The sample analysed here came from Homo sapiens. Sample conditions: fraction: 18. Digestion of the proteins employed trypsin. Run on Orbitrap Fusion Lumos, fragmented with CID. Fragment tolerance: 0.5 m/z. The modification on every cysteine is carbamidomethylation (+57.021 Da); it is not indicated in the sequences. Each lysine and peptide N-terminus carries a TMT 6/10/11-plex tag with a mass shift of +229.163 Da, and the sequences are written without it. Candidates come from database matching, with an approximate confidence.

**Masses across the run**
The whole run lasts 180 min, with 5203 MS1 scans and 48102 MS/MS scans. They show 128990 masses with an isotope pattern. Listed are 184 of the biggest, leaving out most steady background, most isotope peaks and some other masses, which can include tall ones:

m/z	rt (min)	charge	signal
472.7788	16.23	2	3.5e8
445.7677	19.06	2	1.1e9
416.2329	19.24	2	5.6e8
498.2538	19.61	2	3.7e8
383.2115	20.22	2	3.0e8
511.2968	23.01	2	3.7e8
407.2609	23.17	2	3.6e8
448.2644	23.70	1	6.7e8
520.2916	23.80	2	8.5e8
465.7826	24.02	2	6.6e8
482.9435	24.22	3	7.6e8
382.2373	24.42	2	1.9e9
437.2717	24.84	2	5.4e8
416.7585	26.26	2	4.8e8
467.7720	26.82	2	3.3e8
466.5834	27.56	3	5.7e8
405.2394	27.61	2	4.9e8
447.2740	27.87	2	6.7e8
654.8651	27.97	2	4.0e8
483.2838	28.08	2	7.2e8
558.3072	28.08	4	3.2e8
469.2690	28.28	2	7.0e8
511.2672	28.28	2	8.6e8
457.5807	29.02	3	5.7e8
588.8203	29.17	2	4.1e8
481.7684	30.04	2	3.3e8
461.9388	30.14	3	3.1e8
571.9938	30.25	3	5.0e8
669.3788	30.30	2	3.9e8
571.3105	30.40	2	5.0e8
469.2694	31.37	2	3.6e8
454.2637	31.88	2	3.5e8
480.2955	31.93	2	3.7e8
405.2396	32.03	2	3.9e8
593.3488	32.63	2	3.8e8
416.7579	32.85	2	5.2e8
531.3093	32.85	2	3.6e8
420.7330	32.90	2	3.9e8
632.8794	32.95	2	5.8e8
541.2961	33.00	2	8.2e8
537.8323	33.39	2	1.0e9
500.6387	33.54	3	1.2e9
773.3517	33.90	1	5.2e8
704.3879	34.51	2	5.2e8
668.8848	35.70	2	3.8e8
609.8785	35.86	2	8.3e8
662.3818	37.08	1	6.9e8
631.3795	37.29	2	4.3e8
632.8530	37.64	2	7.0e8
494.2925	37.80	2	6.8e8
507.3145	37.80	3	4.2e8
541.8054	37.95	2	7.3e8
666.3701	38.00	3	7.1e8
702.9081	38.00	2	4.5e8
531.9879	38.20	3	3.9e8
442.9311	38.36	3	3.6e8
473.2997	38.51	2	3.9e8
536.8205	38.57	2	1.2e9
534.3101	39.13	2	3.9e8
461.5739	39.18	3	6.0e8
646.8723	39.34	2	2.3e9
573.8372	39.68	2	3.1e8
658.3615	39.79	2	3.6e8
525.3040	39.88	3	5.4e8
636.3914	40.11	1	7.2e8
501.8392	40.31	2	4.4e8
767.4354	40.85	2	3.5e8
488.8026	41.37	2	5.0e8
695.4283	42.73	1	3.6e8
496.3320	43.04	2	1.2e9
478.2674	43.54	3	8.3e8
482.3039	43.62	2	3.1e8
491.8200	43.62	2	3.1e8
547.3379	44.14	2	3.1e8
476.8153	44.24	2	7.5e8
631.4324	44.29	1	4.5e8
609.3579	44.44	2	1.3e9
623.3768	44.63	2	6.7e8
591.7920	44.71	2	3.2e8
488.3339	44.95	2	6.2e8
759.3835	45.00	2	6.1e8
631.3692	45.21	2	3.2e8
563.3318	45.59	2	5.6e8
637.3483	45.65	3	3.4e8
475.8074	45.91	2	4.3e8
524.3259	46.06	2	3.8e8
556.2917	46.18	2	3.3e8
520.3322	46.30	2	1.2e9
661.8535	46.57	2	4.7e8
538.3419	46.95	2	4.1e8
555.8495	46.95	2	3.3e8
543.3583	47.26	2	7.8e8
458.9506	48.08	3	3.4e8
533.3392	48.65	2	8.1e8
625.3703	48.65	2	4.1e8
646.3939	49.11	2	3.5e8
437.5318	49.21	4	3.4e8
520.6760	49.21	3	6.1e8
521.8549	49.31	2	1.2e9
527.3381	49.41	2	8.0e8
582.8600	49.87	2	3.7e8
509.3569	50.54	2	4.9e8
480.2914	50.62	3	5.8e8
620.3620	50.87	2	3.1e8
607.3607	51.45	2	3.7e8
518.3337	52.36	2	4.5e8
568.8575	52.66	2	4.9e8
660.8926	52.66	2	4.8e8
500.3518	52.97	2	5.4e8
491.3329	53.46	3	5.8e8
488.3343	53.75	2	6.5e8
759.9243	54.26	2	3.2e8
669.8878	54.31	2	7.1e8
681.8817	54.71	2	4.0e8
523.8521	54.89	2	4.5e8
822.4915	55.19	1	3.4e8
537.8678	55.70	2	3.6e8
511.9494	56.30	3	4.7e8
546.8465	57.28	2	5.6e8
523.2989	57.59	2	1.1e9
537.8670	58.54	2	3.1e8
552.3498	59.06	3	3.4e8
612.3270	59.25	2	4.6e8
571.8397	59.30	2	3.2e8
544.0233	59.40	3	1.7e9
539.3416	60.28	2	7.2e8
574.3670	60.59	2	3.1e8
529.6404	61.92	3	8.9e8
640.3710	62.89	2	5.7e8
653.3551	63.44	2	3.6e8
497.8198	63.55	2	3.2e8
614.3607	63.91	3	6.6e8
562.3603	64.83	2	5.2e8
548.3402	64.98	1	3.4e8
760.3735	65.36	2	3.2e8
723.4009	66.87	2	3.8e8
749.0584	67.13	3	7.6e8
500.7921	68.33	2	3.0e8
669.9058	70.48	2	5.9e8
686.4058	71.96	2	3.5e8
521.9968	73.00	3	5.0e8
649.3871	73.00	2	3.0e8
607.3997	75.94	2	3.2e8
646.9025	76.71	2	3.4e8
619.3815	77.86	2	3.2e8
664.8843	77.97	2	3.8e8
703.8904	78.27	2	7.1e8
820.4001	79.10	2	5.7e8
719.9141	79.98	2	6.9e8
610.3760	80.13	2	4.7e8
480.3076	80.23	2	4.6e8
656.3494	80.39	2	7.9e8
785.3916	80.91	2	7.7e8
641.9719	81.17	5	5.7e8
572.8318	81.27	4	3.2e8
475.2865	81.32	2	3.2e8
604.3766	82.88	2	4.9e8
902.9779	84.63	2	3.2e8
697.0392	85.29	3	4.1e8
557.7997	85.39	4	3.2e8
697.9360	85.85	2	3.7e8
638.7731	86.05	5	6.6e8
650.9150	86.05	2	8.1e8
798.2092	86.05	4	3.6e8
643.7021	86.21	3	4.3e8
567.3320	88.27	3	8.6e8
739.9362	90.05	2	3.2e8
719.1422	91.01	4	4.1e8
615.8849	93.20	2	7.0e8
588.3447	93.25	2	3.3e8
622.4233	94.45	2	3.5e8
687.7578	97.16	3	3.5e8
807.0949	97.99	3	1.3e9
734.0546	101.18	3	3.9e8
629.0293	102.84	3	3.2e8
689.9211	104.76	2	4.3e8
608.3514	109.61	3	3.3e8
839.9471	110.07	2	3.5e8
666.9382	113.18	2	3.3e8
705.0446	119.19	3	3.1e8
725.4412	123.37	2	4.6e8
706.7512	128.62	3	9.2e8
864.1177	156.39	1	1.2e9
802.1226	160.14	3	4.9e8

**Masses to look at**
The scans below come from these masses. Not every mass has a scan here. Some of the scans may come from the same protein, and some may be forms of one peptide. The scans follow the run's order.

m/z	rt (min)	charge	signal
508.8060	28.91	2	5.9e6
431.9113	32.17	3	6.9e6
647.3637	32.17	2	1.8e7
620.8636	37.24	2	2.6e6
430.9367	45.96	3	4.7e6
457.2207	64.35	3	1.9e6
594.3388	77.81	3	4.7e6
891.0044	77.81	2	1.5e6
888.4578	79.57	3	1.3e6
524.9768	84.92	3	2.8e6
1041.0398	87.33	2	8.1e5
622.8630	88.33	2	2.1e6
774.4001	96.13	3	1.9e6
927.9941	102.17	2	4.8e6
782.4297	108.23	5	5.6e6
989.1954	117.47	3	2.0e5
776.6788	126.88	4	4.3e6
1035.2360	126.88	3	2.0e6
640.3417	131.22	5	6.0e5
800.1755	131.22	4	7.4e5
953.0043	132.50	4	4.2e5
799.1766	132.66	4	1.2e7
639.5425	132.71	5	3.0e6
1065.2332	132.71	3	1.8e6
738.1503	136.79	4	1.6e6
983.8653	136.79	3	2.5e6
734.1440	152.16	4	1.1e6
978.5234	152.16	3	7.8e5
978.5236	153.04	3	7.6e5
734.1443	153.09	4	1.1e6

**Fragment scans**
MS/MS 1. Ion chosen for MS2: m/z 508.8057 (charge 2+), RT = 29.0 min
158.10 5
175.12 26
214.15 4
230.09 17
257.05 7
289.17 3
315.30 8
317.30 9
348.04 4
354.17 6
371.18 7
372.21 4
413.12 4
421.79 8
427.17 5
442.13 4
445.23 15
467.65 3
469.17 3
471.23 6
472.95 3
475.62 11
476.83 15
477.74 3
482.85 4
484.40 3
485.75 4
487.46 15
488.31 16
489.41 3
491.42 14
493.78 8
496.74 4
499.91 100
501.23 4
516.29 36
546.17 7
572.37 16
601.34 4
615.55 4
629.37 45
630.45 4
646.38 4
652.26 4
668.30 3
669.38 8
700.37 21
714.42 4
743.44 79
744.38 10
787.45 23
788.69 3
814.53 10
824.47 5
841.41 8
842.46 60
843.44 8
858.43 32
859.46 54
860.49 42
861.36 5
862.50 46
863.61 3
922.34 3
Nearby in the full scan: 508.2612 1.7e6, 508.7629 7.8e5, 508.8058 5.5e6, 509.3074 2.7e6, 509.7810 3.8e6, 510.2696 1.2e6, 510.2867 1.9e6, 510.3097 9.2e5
Fragment matches: 175.12 -> y1 +R, 501.23 -> y4 +LNV, 572.37 -> y5 +A, 700.37 -> y6 +Q, 317.30 -> b1 +S, 445.23 -> b2 +Q, 516.29 -> b3 +A, 629.37 -> b4 +L, 743.44 -> b5 +N, 842.46 -> b6 +V, 158.10 -> y1-NH3, 371.18 -> y3-NH3, 427.17 -> b2-H2O, 824.47 -> b6-H2O, 289.17 -> a1, 488.31 -> a3, 601.34 -> a4, 814.53 -> a6, 499.91 -> precursor-H2O^2, 630.45 -> b4 13C, 744.38 -> b5 13C, 843.44 -> b6 13C
Best hit: SQALNVR
Reliability: 99%

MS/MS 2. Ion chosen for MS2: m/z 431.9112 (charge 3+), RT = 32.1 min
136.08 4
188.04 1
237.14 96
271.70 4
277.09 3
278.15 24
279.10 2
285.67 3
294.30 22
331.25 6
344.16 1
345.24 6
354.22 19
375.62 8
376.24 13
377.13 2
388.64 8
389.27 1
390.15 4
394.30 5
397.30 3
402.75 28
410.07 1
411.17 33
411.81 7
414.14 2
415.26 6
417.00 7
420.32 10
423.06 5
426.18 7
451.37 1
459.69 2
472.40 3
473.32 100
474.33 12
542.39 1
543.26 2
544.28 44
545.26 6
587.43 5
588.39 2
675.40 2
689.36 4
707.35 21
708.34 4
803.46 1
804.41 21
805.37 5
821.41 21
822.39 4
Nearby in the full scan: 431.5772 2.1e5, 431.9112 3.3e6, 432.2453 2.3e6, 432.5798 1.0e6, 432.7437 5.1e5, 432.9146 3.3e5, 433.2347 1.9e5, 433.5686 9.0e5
Fragment matches: 376.24 -> y1 +K, 473.32 -> y2 +P, 237.14 -> y2^2, 587.43 -> y3 +N, 294.30 -> y3^2, 375.62 -> y4^2 +Y, 344.16 -> b1 +N, 415.26 -> b2 +A, 544.28 -> b3 +E, 707.35 -> b4 +Y, 354.22 -> b4^2, 821.41 -> b5 +N, 411.17 -> b5^2, 397.30 -> b2-H2O, 689.36 -> b4-H2O, 345.24 -> b4-H2O^2, 804.41 -> b5-NH3, 136.08 -> Y immonium, 377.13 -> y1 13C, 474.33 -> y2 13C, 545.26 -> b3 13C, 588.39 -> y3 13C, 708.34 -> b4 13C, 805.37 -> b5-NH3 13C, 822.39 -> b5 13C
Best hit: NAEYNPK
Reliability: 99%

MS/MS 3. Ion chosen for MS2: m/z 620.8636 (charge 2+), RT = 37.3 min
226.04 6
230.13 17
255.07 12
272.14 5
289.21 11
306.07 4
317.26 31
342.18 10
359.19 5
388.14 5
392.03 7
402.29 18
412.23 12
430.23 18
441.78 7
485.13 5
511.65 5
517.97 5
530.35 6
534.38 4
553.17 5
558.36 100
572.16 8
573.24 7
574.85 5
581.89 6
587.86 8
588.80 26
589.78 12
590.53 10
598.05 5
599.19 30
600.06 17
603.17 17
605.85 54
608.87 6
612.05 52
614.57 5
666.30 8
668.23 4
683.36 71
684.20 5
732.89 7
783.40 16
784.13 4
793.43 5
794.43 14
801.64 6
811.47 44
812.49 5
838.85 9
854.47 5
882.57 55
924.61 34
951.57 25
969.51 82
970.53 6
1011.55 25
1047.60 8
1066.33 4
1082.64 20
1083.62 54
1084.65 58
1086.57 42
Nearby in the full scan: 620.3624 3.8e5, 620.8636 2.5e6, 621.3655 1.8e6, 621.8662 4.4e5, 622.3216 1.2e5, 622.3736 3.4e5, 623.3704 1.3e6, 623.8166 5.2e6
Fragment matches: 272.14 -> y2 +PR, 359.19 -> y3 +S, 230.13 -> y4^2 +V, 683.36 -> y6 +PQ, 811.47 -> y7 +Q, 924.61 -> y8 +I, 317.26 -> b1 +S, 430.23 -> b2 +I, 558.36 -> b3 +Q, 783.40 -> b5 +PQ, 882.57 -> b6 +V, 969.51 -> b7 +S, 255.07 -> y2-NH3, 666.30 -> y6-NH3, 793.43 -> y7-H2O, 794.43 -> y7-NH3, 412.23 -> b2-H2O, 951.57 -> b7-H2O, 289.21 -> a1, 402.29 -> a2, 530.35 -> a3, 342.18 -> y3-NH3 or y6^2, 612.05 -> precursor-H2O^2, 684.20 -> y6 13C, 812.49 -> y7 13C, 970.53 -> b7 13C
Best hit: SIQPQVSPR
Reliability: 99%

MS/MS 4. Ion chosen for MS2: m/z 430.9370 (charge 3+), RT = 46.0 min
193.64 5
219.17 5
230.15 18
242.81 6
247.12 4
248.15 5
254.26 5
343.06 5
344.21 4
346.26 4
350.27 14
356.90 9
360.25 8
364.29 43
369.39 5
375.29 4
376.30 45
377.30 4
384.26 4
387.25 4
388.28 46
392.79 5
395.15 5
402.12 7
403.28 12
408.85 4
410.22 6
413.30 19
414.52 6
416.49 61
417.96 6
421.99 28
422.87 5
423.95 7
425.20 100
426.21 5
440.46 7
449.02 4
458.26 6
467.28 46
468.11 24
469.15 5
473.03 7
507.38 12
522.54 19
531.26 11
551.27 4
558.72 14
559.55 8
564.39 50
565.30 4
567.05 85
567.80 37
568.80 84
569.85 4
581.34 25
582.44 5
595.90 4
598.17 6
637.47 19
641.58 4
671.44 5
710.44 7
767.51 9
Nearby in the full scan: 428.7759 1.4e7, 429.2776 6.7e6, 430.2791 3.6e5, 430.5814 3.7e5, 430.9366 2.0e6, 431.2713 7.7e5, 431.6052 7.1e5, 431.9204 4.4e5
Fragment matches: 376.30 -> y1 +K, 507.38 -> y2 +M, 564.39 -> y3 +G, 364.29 -> b4^2, 467.28 -> b2-H2O, 581.34 -> b3-NH3, 767.51 -> b5-NH3, 425.20 -> precursor-H2O^3, 377.30 -> y1 13C, 565.30 -> y3 13C, 582.44 -> b3-NH3 13C
Best hit: RVLEGMK
Reliability: 99%

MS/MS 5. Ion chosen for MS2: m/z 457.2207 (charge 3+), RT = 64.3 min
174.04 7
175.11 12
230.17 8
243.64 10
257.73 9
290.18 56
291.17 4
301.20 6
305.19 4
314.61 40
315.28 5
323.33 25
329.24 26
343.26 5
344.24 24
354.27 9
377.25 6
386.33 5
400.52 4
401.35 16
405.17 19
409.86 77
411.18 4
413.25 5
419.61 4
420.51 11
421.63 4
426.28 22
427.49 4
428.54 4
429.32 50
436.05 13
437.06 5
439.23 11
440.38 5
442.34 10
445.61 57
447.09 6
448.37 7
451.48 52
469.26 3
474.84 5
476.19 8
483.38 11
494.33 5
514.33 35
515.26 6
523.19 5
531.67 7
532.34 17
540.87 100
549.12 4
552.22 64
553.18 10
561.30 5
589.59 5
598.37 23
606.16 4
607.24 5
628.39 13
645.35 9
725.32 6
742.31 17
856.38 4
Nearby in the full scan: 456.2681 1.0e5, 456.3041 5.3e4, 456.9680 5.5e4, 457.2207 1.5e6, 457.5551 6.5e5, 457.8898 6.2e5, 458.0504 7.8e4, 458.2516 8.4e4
Fragment matches: 175.11 -> y1 +R, 290.18 -> y2 +D, 405.17 -> y3 +D, 552.22 -> y4 +F, 742.31 -> y5 +W(+3.99), 856.38 -> y6 +N, 377.25 -> b1 +F, 514.33 -> b2 +H, 257.73 -> b2^2, 628.39 -> b3 +N, 314.61 -> b3^2, 409.86 -> b4^2 +W(+3.99), 483.38 -> b5^2 +F, 540.87 -> b6^2 +D, 598.37 -> b7^2 +D, 725.32 -> y5-NH3, 451.48 -> precursor-H2O^3, 515.26 -> b2 13C, 553.18 -> y4 13C
Best hit: FHNW(+3.99)FDDR
Reliability: 90%

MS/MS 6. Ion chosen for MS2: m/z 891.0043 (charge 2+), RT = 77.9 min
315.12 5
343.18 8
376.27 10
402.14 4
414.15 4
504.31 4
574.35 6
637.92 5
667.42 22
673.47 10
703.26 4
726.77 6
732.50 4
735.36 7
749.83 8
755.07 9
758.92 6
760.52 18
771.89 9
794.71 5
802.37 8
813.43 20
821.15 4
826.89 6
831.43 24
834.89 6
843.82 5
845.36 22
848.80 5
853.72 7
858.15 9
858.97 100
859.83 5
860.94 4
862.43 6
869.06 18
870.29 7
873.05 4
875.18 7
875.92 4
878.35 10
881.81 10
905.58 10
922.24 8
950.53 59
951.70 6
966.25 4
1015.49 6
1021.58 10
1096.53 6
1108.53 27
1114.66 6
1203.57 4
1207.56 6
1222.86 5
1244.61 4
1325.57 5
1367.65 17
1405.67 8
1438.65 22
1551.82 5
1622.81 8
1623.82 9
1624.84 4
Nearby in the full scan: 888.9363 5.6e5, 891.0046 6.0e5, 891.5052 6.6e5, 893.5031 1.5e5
Fragment matches: 376.27 -> y1 +K, 504.31 -> y2 +Q, 667.42 -> y3 +Y, 853.72 -> y5 +SV, 950.53 -> y6 +P, 1021.58 -> y7 +A, 1108.53 -> y8 +S, 1207.56 -> y9 +V, 1367.65 -> y10 +C, 1438.65 -> y11 +A, 343.18 -> b1 +I, 414.15 -> b2 +A, 574.35 -> b3 +C, 673.47 -> b4 +V, 760.52 -> b5 +S, 831.43 -> b6 +A, 1015.49 -> b8 +PS, 1114.66 -> b9 +V, 1405.67 -> b11 +YQ, 813.43 -> b6-H2O, 1096.53 -> b9-H2O, 315.12 -> a1, 732.50 -> a5, 881.81 -> precursor-H2O^2, 951.70 -> y6 13C
Best hit: IACVSAPSVYQK
Reliability: 99%

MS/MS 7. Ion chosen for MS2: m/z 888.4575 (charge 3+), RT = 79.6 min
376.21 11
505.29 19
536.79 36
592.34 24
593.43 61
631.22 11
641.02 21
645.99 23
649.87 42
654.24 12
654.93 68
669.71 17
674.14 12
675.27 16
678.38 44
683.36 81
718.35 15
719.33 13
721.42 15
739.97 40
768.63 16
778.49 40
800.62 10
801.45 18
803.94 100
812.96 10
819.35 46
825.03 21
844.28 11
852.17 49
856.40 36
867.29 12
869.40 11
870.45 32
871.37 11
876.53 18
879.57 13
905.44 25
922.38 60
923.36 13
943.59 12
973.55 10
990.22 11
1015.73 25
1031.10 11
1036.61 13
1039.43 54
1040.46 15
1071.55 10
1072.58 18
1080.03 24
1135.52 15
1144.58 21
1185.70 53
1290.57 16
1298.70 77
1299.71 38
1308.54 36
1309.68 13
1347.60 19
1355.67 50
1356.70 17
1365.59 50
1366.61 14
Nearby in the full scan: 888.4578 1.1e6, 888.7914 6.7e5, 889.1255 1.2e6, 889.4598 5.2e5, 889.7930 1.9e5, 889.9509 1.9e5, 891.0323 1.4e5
Fragment matches: 376.21 -> y1 +K, 505.29 -> y2 +E, 592.34 -> y3 +S, 721.42 -> y4 +E, 778.49 -> y5 +G, 879.57 -> y6 +T, 1039.43 -> y7 +C, 1308.54 -> y10 +PTA, 654.93 -> y10^2, 1365.59 -> y11 +G, 683.36 -> y11^2, 739.97 -> y12^2 +L, 825.03 -> y14^2 +GI, 973.55 -> y17^2 +TPV, 631.22 -> b4, 718.35 -> b5 +S, 819.35 -> b6 +T, 1072.58 -> b9 +PVG, 1185.70 -> b10 +I, 1298.70 -> b11 +L, 649.87 -> b11^2, 1355.67 -> b12 +G, 678.38 -> b12^2, 812.96 -> b15^2 +PTA, 943.59 -> b17^2 +CT, 1036.61 -> b19^2 +GE, 1080.03 -> b20^2 +S, 1290.57 -> y10-H2O, 1347.60 -> y11-H2O, 801.45 -> b6-H2O, 641.02 -> b11-H2O^2, 768.63 -> b14-H2O^2, 803.94 -> b15-H2O^2, 1135.52 -> b21-H2O^2, 1040.46 -> y7 13C, 1299.71 -> b11 13C, 1309.68 -> y10 13C, 1356.70 -> b12 13C, 1366.61 -> y11 13C
Best hit: ESANSTPVGILGPTACTGESEK
Reliability: 99%

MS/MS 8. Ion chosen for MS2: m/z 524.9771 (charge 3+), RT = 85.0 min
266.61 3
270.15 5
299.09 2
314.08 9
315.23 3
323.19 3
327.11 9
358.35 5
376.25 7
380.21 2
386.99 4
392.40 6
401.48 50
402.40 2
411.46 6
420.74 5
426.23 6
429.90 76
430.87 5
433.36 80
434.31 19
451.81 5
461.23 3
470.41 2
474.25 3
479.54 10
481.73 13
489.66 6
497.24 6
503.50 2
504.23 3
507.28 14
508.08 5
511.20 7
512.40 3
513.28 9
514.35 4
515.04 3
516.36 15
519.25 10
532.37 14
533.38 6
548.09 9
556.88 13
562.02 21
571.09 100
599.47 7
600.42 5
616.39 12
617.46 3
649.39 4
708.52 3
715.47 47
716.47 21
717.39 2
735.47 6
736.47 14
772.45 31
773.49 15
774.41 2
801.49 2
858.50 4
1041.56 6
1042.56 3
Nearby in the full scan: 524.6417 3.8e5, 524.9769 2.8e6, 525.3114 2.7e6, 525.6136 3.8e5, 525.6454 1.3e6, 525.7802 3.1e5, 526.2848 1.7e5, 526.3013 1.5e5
Fragment matches: none
Best hit: unidentified

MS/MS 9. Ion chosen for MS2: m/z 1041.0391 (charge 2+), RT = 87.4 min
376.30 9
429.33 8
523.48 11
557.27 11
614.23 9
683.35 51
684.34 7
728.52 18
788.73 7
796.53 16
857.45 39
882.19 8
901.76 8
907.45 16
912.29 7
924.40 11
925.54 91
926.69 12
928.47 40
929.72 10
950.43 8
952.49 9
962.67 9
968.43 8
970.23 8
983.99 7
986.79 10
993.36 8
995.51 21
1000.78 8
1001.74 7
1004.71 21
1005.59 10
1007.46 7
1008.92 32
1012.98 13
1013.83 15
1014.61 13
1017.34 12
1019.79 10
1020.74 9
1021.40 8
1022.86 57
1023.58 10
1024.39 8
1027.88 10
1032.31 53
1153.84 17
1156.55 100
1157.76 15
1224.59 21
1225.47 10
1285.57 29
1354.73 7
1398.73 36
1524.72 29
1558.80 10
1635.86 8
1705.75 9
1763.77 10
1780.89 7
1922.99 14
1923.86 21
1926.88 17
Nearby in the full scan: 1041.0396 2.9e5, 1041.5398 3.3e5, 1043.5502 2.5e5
Fragment matches: 376.30 -> y1 +K, 523.48 -> y2 +F, 683.35 -> y3 +C, 796.53 -> y4 +I, 925.54 -> y5 +E, 1224.59 -> y8 +ALD, 1524.72 -> y11 +GNE, 1780.89 -> y13 +QQ, 429.33 -> b2 +AQ, 557.27 -> b3 +Q, 614.23 -> b4 +G, 728.52 -> b5 +N, 857.45 -> b6 +E, 928.47 -> b7 +A, 1156.55 -> b9 +LD, 1285.57 -> b10 +E, 1398.73 -> b11 +I, 1558.80 -> b12 +C, 1705.75 -> b13 +F, 907.45 -> y5-H2O, 1635.86 -> y12-NH3, 1763.77 -> y13-NH3, 882.19 -> y13-H2O^2, 1023.58 -> b8-H2O, 1032.31 -> precursor-H2O^2, 684.34 -> y3 13C, 926.69 -> y5 13C, 1024.39 -> b8-H2O 13C, 1225.47 -> y8 13C
Best hit: AQQGNEALDEICFK
Reliability: 99%

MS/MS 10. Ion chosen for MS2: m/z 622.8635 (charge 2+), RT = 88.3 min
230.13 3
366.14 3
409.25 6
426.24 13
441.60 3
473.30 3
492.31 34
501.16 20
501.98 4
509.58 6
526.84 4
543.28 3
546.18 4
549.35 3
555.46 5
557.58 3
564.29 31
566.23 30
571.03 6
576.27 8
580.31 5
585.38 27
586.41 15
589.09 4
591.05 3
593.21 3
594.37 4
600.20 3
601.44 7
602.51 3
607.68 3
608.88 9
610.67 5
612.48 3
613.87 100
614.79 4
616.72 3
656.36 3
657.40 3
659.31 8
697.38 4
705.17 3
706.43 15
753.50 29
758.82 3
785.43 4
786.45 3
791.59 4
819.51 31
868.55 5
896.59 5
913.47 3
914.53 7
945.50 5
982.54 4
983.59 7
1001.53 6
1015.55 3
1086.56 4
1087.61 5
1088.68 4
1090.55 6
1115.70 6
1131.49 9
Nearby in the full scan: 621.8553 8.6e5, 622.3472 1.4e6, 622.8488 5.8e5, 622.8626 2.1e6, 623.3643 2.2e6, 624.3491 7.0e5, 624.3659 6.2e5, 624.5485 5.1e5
Fragment matches: 426.24 -> y4, 753.50 -> y7 +TLL, 868.55 -> y8 +D, 492.31 -> b2 +FD, 706.43 -> b4 +TL, 819.51 -> b5 +L, 409.25 -> y4-NH3, 613.87 -> precursor-H2O^2
Best hit: FDTLLPPGR
Reliability: 99%

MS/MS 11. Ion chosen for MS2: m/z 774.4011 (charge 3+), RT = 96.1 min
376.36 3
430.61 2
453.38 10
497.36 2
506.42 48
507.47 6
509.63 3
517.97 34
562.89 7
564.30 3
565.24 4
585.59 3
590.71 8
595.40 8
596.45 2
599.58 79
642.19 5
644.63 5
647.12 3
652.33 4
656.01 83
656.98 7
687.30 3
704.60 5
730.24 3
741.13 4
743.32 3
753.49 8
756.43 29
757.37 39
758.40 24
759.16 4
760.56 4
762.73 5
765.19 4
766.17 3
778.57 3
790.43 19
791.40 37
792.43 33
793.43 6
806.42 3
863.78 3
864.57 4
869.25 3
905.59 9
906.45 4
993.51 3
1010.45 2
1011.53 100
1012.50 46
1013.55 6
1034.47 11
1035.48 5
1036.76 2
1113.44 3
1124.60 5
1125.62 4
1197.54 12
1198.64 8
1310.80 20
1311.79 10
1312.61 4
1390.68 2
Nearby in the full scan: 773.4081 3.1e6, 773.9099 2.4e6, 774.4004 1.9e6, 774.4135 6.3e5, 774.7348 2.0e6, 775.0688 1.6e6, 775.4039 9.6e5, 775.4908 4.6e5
Fragment matches: 376.36 -> y1 +K, 652.33 -> y3 +EM(+15.99), 1011.53 -> y6 +PFD, 506.42 -> y6^2, 1124.60 -> y7 +I, 644.63 -> y8^2 +Y, 595.40 -> b4, 905.59 -> b7 +PNV, 1034.47 -> b8 +E, 517.97 -> b8^2, 1197.54 -> b9 +Y, 599.58 -> b9^2, 1310.80 -> b10 +I, 656.01 -> b10^2, 704.60 -> b11^2 +P, 993.51 -> y6-H2O, 453.38 -> a3, 596.45 -> b4 13C, 906.45 -> b7 13C, 1012.50 -> y6 13C, 1035.48 -> b8 13C, 1125.62 -> y7 13C, 1198.64 -> b9 13C, 1311.79 -> b10 13C
Best hit: GPPNPNVEYIPFDEM(+15.99)K
Reliability: 99%

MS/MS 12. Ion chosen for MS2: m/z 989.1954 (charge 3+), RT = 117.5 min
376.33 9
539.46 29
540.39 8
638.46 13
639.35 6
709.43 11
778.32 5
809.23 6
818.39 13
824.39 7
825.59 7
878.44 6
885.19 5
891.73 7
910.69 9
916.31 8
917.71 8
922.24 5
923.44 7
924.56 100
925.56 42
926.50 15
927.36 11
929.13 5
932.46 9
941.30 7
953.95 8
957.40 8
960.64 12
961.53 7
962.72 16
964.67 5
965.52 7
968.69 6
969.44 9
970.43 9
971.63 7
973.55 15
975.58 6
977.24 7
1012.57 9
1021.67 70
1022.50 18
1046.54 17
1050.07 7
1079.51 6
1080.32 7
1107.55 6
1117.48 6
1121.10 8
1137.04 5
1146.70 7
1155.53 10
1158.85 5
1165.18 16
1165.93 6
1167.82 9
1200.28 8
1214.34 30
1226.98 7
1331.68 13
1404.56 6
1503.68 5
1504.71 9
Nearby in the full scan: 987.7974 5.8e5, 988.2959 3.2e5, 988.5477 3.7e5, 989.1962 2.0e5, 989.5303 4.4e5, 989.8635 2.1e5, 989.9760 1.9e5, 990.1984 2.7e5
Fragment matches: 376.33 -> y1 +K, 539.46 -> y2 +Y, 638.46 -> y3 +V, 709.43 -> y4 +A, 925.56 -> y6 +SE, 818.39 -> y13^2, 891.73 -> y14^2 +M(+15.99), 825.59 -> b6, 924.56 -> b7 +V, 1331.68 -> b10 +PYM(+15.99), 1214.34 -> b21^2, 1107.55 -> y8-NH3, 1155.53 -> b20-H2O^2, 1021.67 -> b8 or y16^2, 639.35 -> y3 13C, 926.50 -> y6 13C
Best hit: LPQGSLVPYM(+15.99)PNAVEQASEAVYK
Reliability: 90%

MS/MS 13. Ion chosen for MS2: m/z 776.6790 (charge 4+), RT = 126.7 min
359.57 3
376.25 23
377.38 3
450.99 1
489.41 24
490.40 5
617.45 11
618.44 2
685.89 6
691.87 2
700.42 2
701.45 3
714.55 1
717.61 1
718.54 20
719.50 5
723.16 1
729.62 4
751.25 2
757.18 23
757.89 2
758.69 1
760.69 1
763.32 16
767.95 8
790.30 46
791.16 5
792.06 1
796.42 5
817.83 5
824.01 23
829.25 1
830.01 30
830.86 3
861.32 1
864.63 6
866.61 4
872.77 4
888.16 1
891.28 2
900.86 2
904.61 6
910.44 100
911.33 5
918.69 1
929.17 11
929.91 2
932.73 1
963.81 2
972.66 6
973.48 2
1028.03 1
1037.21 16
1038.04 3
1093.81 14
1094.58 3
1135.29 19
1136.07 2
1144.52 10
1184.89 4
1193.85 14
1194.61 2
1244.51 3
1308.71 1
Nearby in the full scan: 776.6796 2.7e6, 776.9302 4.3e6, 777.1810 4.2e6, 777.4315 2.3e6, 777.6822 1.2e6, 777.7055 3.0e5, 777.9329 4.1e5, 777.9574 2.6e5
Fragment matches: 376.25 -> y1 +K, 489.41 -> y2 +L, 617.45 -> y3 +Q, 718.54 -> y4 +T, 490.40 -> b2 +LF, 864.63 -> b13^2, 929.17 -> b14^2 +E, 972.66 -> b15^2 +S, 1037.21 -> b16^2 +E, 1093.81 -> b17^2 +L, 1144.52 -> b18^2 +T, 1193.85 -> b19^2 +V, 701.45 -> y4-NH3, 1135.29 -> b18-H2O^2, 377.38 -> y1 13C, 618.44 -> y3 13C, 719.50 -> y4 13C
Best hit: LFILQGPEEDREAESELTVTQLK
Reliability: 99%

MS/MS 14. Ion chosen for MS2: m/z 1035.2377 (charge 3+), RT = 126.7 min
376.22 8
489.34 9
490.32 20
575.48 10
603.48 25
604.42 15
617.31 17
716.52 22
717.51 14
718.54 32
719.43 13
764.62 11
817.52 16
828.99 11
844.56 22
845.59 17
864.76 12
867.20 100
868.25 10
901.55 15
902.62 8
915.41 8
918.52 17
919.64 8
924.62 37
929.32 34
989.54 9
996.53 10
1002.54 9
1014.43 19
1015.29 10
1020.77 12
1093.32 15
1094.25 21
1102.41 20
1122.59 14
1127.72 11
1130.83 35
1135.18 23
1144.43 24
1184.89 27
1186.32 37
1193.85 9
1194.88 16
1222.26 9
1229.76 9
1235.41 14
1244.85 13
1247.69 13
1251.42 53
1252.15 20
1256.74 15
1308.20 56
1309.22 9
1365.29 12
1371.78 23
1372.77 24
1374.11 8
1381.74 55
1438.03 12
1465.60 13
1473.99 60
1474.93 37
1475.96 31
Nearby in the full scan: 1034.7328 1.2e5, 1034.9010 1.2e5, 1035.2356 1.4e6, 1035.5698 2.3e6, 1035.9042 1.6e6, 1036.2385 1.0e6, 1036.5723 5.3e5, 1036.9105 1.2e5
The same neutral mass as scan 13, at another charge and at about the same time. Shared peaks include that scan's b2, b13^2, b14^2, b18^2, b19^2, y1, y2 and y4.
Fragment matches: 376.22 -> y1 +K, 489.34 -> y2 +L, 718.54 -> y4 +TQ, 817.52 -> y5 +V, 918.52 -> y6 +T, 1247.69 -> y9 +SEL, 867.20 -> y13^2, 924.62 -> y14^2 +D, 1102.41 -> y17^2 +PEE, 1130.83 -> y18^2 +G, 1194.88 -> y19^2 +Q, 1251.42 -> y20^2 +L, 490.32 -> b2 +LF, 603.48 -> b3 +I, 716.52 -> b4 +L, 844.56 -> b5 +Q, 1127.72 -> b8 +GPE, 1256.74 -> b9 +E, 1371.78 -> b10 +D, 764.62 -> b11^2 +R, 828.99 -> b12^2 +E, 864.76 -> b13^2 +A, 929.32 -> b14^2 +E, 1144.43 -> b18^2, 1193.85 -> b19^2 +V, 1229.76 -> y9-H2O, 1135.18 -> b18-H2O^2, 1235.41 -> b20-H2O^2, 575.48 -> a3, 901.55 -> b6 or y6-NH3, 719.43 -> y4 13C, 919.64 -> y6 13C
Best hit: LFILQGPEEDREAESELTVTQLK
Reliability: 99%

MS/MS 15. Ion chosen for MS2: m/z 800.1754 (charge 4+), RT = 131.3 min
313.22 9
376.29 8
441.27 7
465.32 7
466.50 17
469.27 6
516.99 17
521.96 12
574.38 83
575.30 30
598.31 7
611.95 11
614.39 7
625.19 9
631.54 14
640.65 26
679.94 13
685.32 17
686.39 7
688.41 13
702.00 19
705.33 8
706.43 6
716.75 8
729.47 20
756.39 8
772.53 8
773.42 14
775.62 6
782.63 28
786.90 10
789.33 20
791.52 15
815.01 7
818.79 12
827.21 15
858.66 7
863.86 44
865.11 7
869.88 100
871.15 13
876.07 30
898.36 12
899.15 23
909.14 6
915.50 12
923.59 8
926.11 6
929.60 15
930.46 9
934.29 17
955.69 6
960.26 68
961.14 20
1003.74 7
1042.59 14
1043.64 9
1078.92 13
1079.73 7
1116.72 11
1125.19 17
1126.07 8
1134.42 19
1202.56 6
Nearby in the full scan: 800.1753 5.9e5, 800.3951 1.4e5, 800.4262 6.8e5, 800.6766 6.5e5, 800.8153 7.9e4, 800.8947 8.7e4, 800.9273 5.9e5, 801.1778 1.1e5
Fragment matches: 376.29 -> y1 +K, 574.38 -> y3 +PT, 466.50 -> y4^2 +K, 516.99 -> y5^2 +T, 611.95 -> y6^2 +W(+3.99), 640.65 -> y7^2 +G, 898.36 -> y11^2, 934.29 -> y12^2 +A, 1078.92 -> y14^2 +CE, 614.39 -> b4, 929.60 -> b7 +TDV, 1042.59 -> b8 +L, 1202.56 -> b9 +C, 702.00 -> b11^2 +EA, 960.26 -> b15^2, 1125.19 -> b18-H2O^2, 575.30 -> y3 13C, 930.46 -> b7 13C, 1043.64 -> b8 13C
Best hit: DLGVTDVLCEACDQLGW(+3.99)TKPTK
Reliability: 90%

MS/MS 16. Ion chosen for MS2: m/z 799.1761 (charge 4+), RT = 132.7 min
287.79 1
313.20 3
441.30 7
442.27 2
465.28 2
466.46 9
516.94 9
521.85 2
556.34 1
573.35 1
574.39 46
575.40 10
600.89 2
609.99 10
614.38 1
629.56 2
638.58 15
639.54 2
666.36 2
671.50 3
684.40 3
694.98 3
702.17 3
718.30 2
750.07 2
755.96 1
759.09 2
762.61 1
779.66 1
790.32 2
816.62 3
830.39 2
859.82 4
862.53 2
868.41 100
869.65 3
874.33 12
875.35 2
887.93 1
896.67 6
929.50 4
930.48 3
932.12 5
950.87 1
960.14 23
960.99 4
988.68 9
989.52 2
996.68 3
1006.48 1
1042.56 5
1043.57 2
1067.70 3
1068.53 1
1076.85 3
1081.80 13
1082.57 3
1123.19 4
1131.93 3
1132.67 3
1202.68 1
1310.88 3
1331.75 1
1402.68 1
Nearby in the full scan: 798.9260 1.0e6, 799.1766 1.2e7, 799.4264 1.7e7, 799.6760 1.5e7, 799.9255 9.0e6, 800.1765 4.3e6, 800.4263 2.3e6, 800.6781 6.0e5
Compared with scan 15, this peptide measures about 4.00 Da lighter. Shared peaks include that scan's b7, b8, b11^2, b15^2, y3, y4^2 and y5^2. Moved by the same mass, divided by the ion's charge: scan 15's y6^2 to 609.99, y7^2 to 638.58, y11^2 to 896.67, y12^2 to 932.12, y14^2 to 1076.85.
Fragment matches: 574.39 -> y3 +PTK, 466.46 -> y4^2 +K, 516.94 -> y5^2 +T, 609.99 -> y6^2 +W, 638.58 -> y7^2 +G, 694.98 -> y8^2 +L, 816.62 -> y10^2 +DQ, 896.67 -> y11^2 +C, 932.12 -> y12^2 +A, 996.68 -> y13^2 +E, 1076.85 -> y14^2 +C, 929.50 -> b7, 1042.56 -> b8 +L, 702.17 -> b11^2 +CEA, 960.14 -> b15^2, 988.68 -> b16^2 +G, 1081.80 -> b17^2 +W, 1131.93 -> b18^2 +T, 1310.88 -> b19^2 +K, 1067.70 -> y14-H2O^2, 1123.19 -> b18-H2O^2, 575.40 -> y3 13C, 930.48 -> b7 13C, 1043.57 -> b8 13C
Best hit: DLGVTDVLCEACDQLGWTKPTK
Reliability: 99%

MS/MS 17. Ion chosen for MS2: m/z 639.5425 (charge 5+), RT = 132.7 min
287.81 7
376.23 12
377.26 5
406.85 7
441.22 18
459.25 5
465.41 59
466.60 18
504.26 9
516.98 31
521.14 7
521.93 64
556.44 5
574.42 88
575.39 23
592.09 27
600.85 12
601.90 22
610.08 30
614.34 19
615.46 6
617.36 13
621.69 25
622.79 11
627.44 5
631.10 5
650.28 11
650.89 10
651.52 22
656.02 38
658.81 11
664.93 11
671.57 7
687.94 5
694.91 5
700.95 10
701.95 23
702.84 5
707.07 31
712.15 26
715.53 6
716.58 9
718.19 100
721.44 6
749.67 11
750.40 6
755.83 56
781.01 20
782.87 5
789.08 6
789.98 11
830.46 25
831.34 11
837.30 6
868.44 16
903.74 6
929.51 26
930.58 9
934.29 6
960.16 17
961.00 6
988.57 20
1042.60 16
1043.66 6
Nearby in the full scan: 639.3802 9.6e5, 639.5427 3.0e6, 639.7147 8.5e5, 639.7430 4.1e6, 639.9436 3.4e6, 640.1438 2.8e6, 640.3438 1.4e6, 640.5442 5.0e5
Same neutral mass as scan 16, in a different charge state and at about the same time. Shared peaks include that scan's b8, b11^2, b15^2, b16^2, y3, y5^2, y6^2 and y8^2.
Fragment matches: 376.23 -> y1 +K, 574.42 -> y3 +PT, 287.81 -> y3^2, 516.98 -> y5^2 +TK, 610.08 -> y6^2 +W, 694.91 -> y8^2 +LG, 621.69 -> y12^3, 664.93 -> y13^3 +E, 718.19 -> y14^3 +C, 755.83 -> y15^3 +L, 614.34 -> b4, 715.53 -> b5 +T, 830.46 -> b6 +D, 929.51 -> b7 +V, 465.41 -> b7^2, 1042.60 -> b8 +L, 701.95 -> b11^2 +CEA, 960.16 -> b15^2, 988.57 -> b16^2 +G, 459.25 -> y2-H2O, 556.44 -> y3-H2O, 575.39 -> y3 13C, 615.46 -> b4 13C, 831.34 -> b6 13C, 930.58 -> b7 13C, 1043.66 -> b8 13C
Best hit: DLGVTDVLCEACDQLGWTKPTK
Reliability: 99%

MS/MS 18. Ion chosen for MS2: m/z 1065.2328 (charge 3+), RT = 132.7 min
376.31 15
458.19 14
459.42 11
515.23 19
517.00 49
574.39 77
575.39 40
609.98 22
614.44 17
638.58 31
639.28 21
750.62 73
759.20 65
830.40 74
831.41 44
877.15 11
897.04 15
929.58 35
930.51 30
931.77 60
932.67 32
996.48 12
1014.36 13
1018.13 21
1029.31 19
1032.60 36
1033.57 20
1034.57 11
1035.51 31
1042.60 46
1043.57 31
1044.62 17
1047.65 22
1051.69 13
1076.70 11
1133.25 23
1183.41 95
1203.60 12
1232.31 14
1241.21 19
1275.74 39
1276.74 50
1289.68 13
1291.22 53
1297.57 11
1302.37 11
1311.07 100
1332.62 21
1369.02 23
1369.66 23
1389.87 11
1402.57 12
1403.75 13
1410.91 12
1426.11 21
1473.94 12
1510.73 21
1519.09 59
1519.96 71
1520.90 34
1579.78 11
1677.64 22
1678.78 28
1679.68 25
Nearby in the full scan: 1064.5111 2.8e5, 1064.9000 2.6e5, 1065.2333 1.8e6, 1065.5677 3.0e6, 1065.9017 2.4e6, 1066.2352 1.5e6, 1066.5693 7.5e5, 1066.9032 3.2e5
The same neutral mass as scan 17, in a different charge state and at about the same time. The peaks in common include that scan's b4, b6, b7, b8, y1, y3, y5^2 and y6^2.
Fragment matches: 376.31 -> y1 +K, 574.39 -> y3 +PT, 931.77 -> y4 +K, 1032.60 -> y5 +T, 517.00 -> y5^2, 609.98 -> y6^2 +W, 1275.74 -> y7 +G, 638.58 -> y7^2, 759.20 -> y9^2 +QL, 996.48 -> y13^2, 1076.70 -> y14^2 +C, 1133.25 -> y15^2 +L, 1369.02 -> y20^2, 458.19 -> b2 +DL, 515.23 -> b3 +G, 614.44 -> b4 +V, 830.40 -> b6 +TD, 929.58 -> b7 +V, 1042.60 -> b8 +L, 1402.57 -> b11 +CEA, 1677.64 -> b13 +CD, 1311.07 -> b19^2, 831.41 -> b6 13C, 932.67 -> y4 13C, 1033.57 -> y5 13C, 1043.57 -> b8 13C, 1678.78 -> b13 13C
Best hit: DLGVTDVLCEACDQLGWTKPTK
Reliability: 99%

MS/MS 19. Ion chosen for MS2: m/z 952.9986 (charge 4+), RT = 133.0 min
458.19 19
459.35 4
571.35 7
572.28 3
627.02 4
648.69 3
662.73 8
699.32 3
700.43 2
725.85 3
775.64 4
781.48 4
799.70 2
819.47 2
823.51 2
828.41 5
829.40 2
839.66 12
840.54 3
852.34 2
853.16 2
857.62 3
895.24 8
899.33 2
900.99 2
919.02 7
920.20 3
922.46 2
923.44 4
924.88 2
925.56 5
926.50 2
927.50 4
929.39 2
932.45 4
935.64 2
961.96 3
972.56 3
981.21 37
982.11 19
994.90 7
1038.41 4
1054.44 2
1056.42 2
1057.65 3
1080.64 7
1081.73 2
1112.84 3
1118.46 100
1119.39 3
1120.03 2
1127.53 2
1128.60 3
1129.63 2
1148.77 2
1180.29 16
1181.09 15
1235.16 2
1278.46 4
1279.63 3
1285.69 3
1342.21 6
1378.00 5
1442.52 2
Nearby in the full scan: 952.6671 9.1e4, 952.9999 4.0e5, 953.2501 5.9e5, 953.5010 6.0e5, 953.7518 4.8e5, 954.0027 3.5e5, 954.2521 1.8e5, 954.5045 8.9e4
Fragment matches: 458.19 -> y4, 571.35 -> y5 +L, 699.32 -> y6 +Q, 828.41 -> y7 +E, 927.50 -> y8 +V, 1056.42 -> y9 +E, 1127.53 -> y10 +A, 839.66 -> b14^2, 981.21 -> b17^2 +PSV, 1180.29 -> b21^2, 459.35 -> y4 13C, 829.40 -> y7 13C
Best hit: ARDPAPCPASAPEQPSVPTSLPLIAEVEQLPEGR
Reliability: 90%

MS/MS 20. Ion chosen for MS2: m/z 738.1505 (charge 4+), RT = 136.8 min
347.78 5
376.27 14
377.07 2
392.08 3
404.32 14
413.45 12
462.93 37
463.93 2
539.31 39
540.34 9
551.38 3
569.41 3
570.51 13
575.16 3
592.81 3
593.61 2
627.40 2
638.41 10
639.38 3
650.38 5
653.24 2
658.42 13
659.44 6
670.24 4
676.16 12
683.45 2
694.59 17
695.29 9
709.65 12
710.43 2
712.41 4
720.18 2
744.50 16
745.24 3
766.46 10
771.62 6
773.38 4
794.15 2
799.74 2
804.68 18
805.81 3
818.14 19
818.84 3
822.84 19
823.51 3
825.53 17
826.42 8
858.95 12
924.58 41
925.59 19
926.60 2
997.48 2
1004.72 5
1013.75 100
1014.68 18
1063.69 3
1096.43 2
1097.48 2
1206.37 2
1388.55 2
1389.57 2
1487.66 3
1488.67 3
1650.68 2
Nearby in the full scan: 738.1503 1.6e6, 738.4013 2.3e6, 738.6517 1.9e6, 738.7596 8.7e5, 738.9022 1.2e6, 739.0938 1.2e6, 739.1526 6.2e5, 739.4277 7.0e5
Compared with scan 12, this peptide measures about 15.99 Da lighter. The peaks in common include scan 12's b6, b7, y1, y2, y3, y4 and y13^2.
Fragment matches: 376.27 -> y1 +K, 539.31 -> y2 +Y, 638.41 -> y3 +V, 709.65 -> y4 +A, 627.40 -> y9^2, 818.14 -> y13^2, 1013.75 -> y16^2 +PYM, 825.53 -> b6, 413.45 -> b6^2, 924.58 -> b7 +V, 462.93 -> b7^2, 592.81 -> b9^2 +PY, 658.42 -> b10^2 +M, 799.74 -> b13^2 +PNA, 551.38 -> b3-NH3, 377.07 -> y1 13C, 639.38 -> y3 13C, 826.42 -> b6 13C
Best hit: LPQGSLVPYMPNAVEQASEAVYK
Reliability: 90%

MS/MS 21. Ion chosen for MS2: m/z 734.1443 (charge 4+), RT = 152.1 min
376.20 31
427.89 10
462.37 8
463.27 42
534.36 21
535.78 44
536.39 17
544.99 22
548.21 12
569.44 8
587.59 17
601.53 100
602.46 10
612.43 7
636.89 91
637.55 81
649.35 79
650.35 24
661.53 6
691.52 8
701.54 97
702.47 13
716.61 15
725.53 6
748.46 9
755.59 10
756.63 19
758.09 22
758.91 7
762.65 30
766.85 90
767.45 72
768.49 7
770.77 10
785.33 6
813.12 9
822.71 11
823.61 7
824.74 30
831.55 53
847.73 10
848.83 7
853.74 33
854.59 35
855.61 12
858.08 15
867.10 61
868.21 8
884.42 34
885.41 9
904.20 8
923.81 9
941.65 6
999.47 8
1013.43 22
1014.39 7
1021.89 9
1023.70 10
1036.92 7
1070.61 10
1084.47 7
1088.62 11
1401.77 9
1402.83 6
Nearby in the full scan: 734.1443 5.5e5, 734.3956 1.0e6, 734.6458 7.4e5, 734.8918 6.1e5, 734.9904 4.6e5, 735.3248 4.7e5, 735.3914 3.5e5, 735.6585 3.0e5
Fragment matches: 376.20 -> y1 +K, 463.27 -> y2 +S, 534.36 -> y3 +A, 649.35 -> y4 +D, 748.46 -> y5 +V, 661.53 -> y11^2, 766.85 -> y13^2 +PN, 831.55 -> y14^2 +E, 867.10 -> y15^2 +A, 923.81 -> y16^2 +L, 569.44 -> b3 +ILL, 755.59 -> b5 +SV, 854.59 -> b6 +V, 427.89 -> b6^2, 941.65 -> b7 +S, 1088.62 -> b8 +M(+15.99), 544.99 -> b8^2, 601.53 -> b9^2 +L, 636.89 -> b10^2 +A, 1401.77 -> b11 +E, 701.54 -> b11^2, 758.09 -> y13-H2O^2, 858.08 -> y15-H2O^2, 1070.61 -> b8-H2O, 1084.47 -> b19-H2O^2, 650.35 -> y4 13C, 855.61 -> b6 13C, 1402.83 -> b11 13C
Best hit: ILLSVVSM(+15.99)LAEPNDESGANVDASK
Reliability: 99%

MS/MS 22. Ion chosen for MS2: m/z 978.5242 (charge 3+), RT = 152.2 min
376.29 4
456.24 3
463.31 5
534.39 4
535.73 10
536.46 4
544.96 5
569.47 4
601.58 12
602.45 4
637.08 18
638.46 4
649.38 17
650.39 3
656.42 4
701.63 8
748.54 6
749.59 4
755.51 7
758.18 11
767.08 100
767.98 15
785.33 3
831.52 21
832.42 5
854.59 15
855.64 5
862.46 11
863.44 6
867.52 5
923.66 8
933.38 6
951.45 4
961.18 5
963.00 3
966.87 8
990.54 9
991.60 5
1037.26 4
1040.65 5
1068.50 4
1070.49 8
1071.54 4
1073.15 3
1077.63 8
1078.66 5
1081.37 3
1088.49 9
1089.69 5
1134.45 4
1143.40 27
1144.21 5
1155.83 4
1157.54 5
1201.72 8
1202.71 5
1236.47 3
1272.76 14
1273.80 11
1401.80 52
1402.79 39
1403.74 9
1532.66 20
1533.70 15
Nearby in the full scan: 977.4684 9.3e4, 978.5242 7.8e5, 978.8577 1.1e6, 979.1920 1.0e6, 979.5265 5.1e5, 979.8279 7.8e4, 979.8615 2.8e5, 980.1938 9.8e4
Same neutral mass as scan 21, at another charge and at about the same time. Recurring here: that scan's b11^2, y1, y2, y3, y4, y5, y13^2 and y14^2.
Fragment matches: 376.29 -> y1 +K, 463.31 -> y2 +S, 534.39 -> y3 +A, 649.38 -> y4 +D, 748.54 -> y5 +V, 862.46 -> y6 +N, 933.38 -> y7 +A, 990.54 -> y8 +G, 1077.63 -> y9 +S, 1532.66 -> y13, 767.08 -> y13^2, 831.52 -> y14^2 +E, 1040.65 -> y18^2, 456.24 -> b2 +IL, 569.47 -> b3 +L, 656.42 -> b4 +S, 755.51 -> b5 +V, 854.59 -> b6 +V, 1201.72 -> b9 +SM(+15.99)L, 601.58 -> b9^2, 1272.76 -> b10 +A, 637.08 -> b10^2, 1401.80 -> b11 +E, 701.63 -> b11^2, 1143.40 -> b20^2, 638.46 -> b4-H2O, 923.66 -> y16^2 or b7-H2O, 650.39 -> y4 13C, 749.59 -> y5 13C, 863.44 -> y6 13C, 991.60 -> y8 13C, 1078.66 -> y9 13C, 1202.71 -> b9 13C, 1273.80 -> b10 13C, 1402.79 -> b11 13C, 1533.70 -> y13 13C
Best hit: ILLSVVSM(+15.99)LAEPNDESGANVDASK
Reliability: 99%

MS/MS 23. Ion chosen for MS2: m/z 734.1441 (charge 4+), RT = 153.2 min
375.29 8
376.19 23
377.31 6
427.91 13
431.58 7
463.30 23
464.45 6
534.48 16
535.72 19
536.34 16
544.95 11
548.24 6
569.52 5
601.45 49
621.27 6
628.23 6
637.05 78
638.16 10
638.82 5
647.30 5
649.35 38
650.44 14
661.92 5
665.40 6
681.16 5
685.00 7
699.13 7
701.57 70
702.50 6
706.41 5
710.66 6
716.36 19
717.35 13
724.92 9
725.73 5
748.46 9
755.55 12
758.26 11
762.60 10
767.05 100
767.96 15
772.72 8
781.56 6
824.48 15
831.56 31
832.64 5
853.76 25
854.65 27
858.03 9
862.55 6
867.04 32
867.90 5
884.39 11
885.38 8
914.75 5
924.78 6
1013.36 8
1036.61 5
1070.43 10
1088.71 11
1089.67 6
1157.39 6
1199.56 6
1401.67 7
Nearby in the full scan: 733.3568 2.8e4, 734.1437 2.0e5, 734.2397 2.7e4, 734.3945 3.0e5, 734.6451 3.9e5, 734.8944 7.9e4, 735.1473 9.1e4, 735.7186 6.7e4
The same precursor as scan 21. Shared peaks include scan 21's y1, y2, y3, y4, y5, y13^2, y14^2 and y15^2.
Fragment matches: 376.19 -> y1 +K, 463.30 -> y2 +S, 534.48 -> y3 +A, 649.35 -> y4 +D, 748.46 -> y5 +V, 862.55 -> y6 +N, 767.05 -> y13^2, 831.56 -> y14^2 +E, 867.04 -> y15^2 +A, 569.52 -> b3 +ILL, 755.55 -> b5 +SV, 854.65 -> b6 +V, 427.91 -> b6^2, 1088.71 -> b8 +SM(+15.99), 544.95 -> b8^2, 601.45 -> b9^2 +L, 637.05 -> b10^2 +A, 701.57 -> b11^2 +E, 1036.61 -> b18^2, 858.03 -> y15-H2O^2, 377.31 -> y1 13C, 464.45 -> y2 13C, 650.44 -> y4 13C, 1089.67 -> b8 13C
Best hit: ILLSVVSM(+15.99)LAEPNDESGANVDASK
Reliability: 99%

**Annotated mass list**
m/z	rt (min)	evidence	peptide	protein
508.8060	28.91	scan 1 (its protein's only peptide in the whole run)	SQALNVR	AP4M1 (rests on one peptide)
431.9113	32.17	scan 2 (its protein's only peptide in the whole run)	NAEYNPK	TBPL2 (or a close relative) (rests on one peptide)
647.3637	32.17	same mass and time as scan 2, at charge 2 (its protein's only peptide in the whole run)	NAEYNPK	TBPL2 (or a close relative) (rests on one peptide)
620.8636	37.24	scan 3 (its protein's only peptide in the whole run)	SIQPQVSPR	GRB10 (rests on one peptide)
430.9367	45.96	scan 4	RVLEGMK	FLAD1
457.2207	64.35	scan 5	FHNW(+3.99)FDDR	STT3A
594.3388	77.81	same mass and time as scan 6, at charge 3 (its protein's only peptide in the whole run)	IACVSAPSVYQK	EEF1AKMT1 (rests on one peptide)
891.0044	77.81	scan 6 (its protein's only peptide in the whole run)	IACVSAPSVYQK	EEF1AKMT1 (rests on one peptide)
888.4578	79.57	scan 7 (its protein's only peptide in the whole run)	ESANSTPVGILGPTACTGESEK	ZCCHC2 (rests on one peptide)
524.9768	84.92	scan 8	unknown	-
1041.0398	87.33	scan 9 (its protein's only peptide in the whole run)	AQQGNEALDEICFK	INTS8 (rests on one peptide)
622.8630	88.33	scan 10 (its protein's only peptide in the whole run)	FDTLLPPGR	RABEPK (rests on one peptide)
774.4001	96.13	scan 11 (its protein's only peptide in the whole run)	GPPNPNVEYIPFDEM(+15.99)K	PPP4R2 (rests on one peptide)
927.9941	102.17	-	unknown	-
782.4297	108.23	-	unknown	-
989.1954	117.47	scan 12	LPQGSLVPYM(+15.99)PNAVEQASEAVYK	FLAD1
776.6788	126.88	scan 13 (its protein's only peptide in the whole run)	LFILQGPEEDREAESELTVTQLK	SLC4A1AP (rests on one peptide)
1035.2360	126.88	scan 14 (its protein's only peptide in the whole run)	LFILQGPEEDREAESELTVTQLK	SLC4A1AP (rests on one peptide)
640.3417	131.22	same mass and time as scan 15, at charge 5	DLGVTDVLCEACDQLGW(+3.99)TKPTK	DDX47
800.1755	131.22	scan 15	DLGVTDVLCEACDQLGW(+3.99)TKPTK	DDX47
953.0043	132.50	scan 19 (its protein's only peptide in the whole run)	ARDPAPCPASAPEQPSVPTSLPLIAEVEQLPEGR	SNX19 (rests on one peptide)
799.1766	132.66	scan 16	DLGVTDVLCEACDQLGWTKPTK	DDX47
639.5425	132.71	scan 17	DLGVTDVLCEACDQLGWTKPTK	DDX47
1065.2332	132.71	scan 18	DLGVTDVLCEACDQLGWTKPTK	DDX47
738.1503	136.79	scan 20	LPQGSLVPYMPNAVEQASEAVYK	FLAD1
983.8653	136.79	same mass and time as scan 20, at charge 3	LPQGSLVPYMPNAVEQASEAVYK	FLAD1
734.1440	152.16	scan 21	ILLSVVSM(+15.99)LAEPNDESGANVDASK	UBE2G2
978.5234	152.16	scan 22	ILLSVVSM(+15.99)LAEPNDESGANVDASK	UBE2G2
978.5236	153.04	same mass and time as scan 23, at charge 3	ILLSVVSM(+15.99)LAEPNDESGANVDASK	UBE2G2
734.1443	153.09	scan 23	ILLSVVSM(+15.99)LAEPNDESGANVDASK	UBE2G2

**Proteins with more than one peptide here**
- Scans 4, 12 and 20: 2 peptides of FAD synthase (FLAD1, Q8NFF5). These scans cover residues 263-269 and 346-368 of its 587 residues.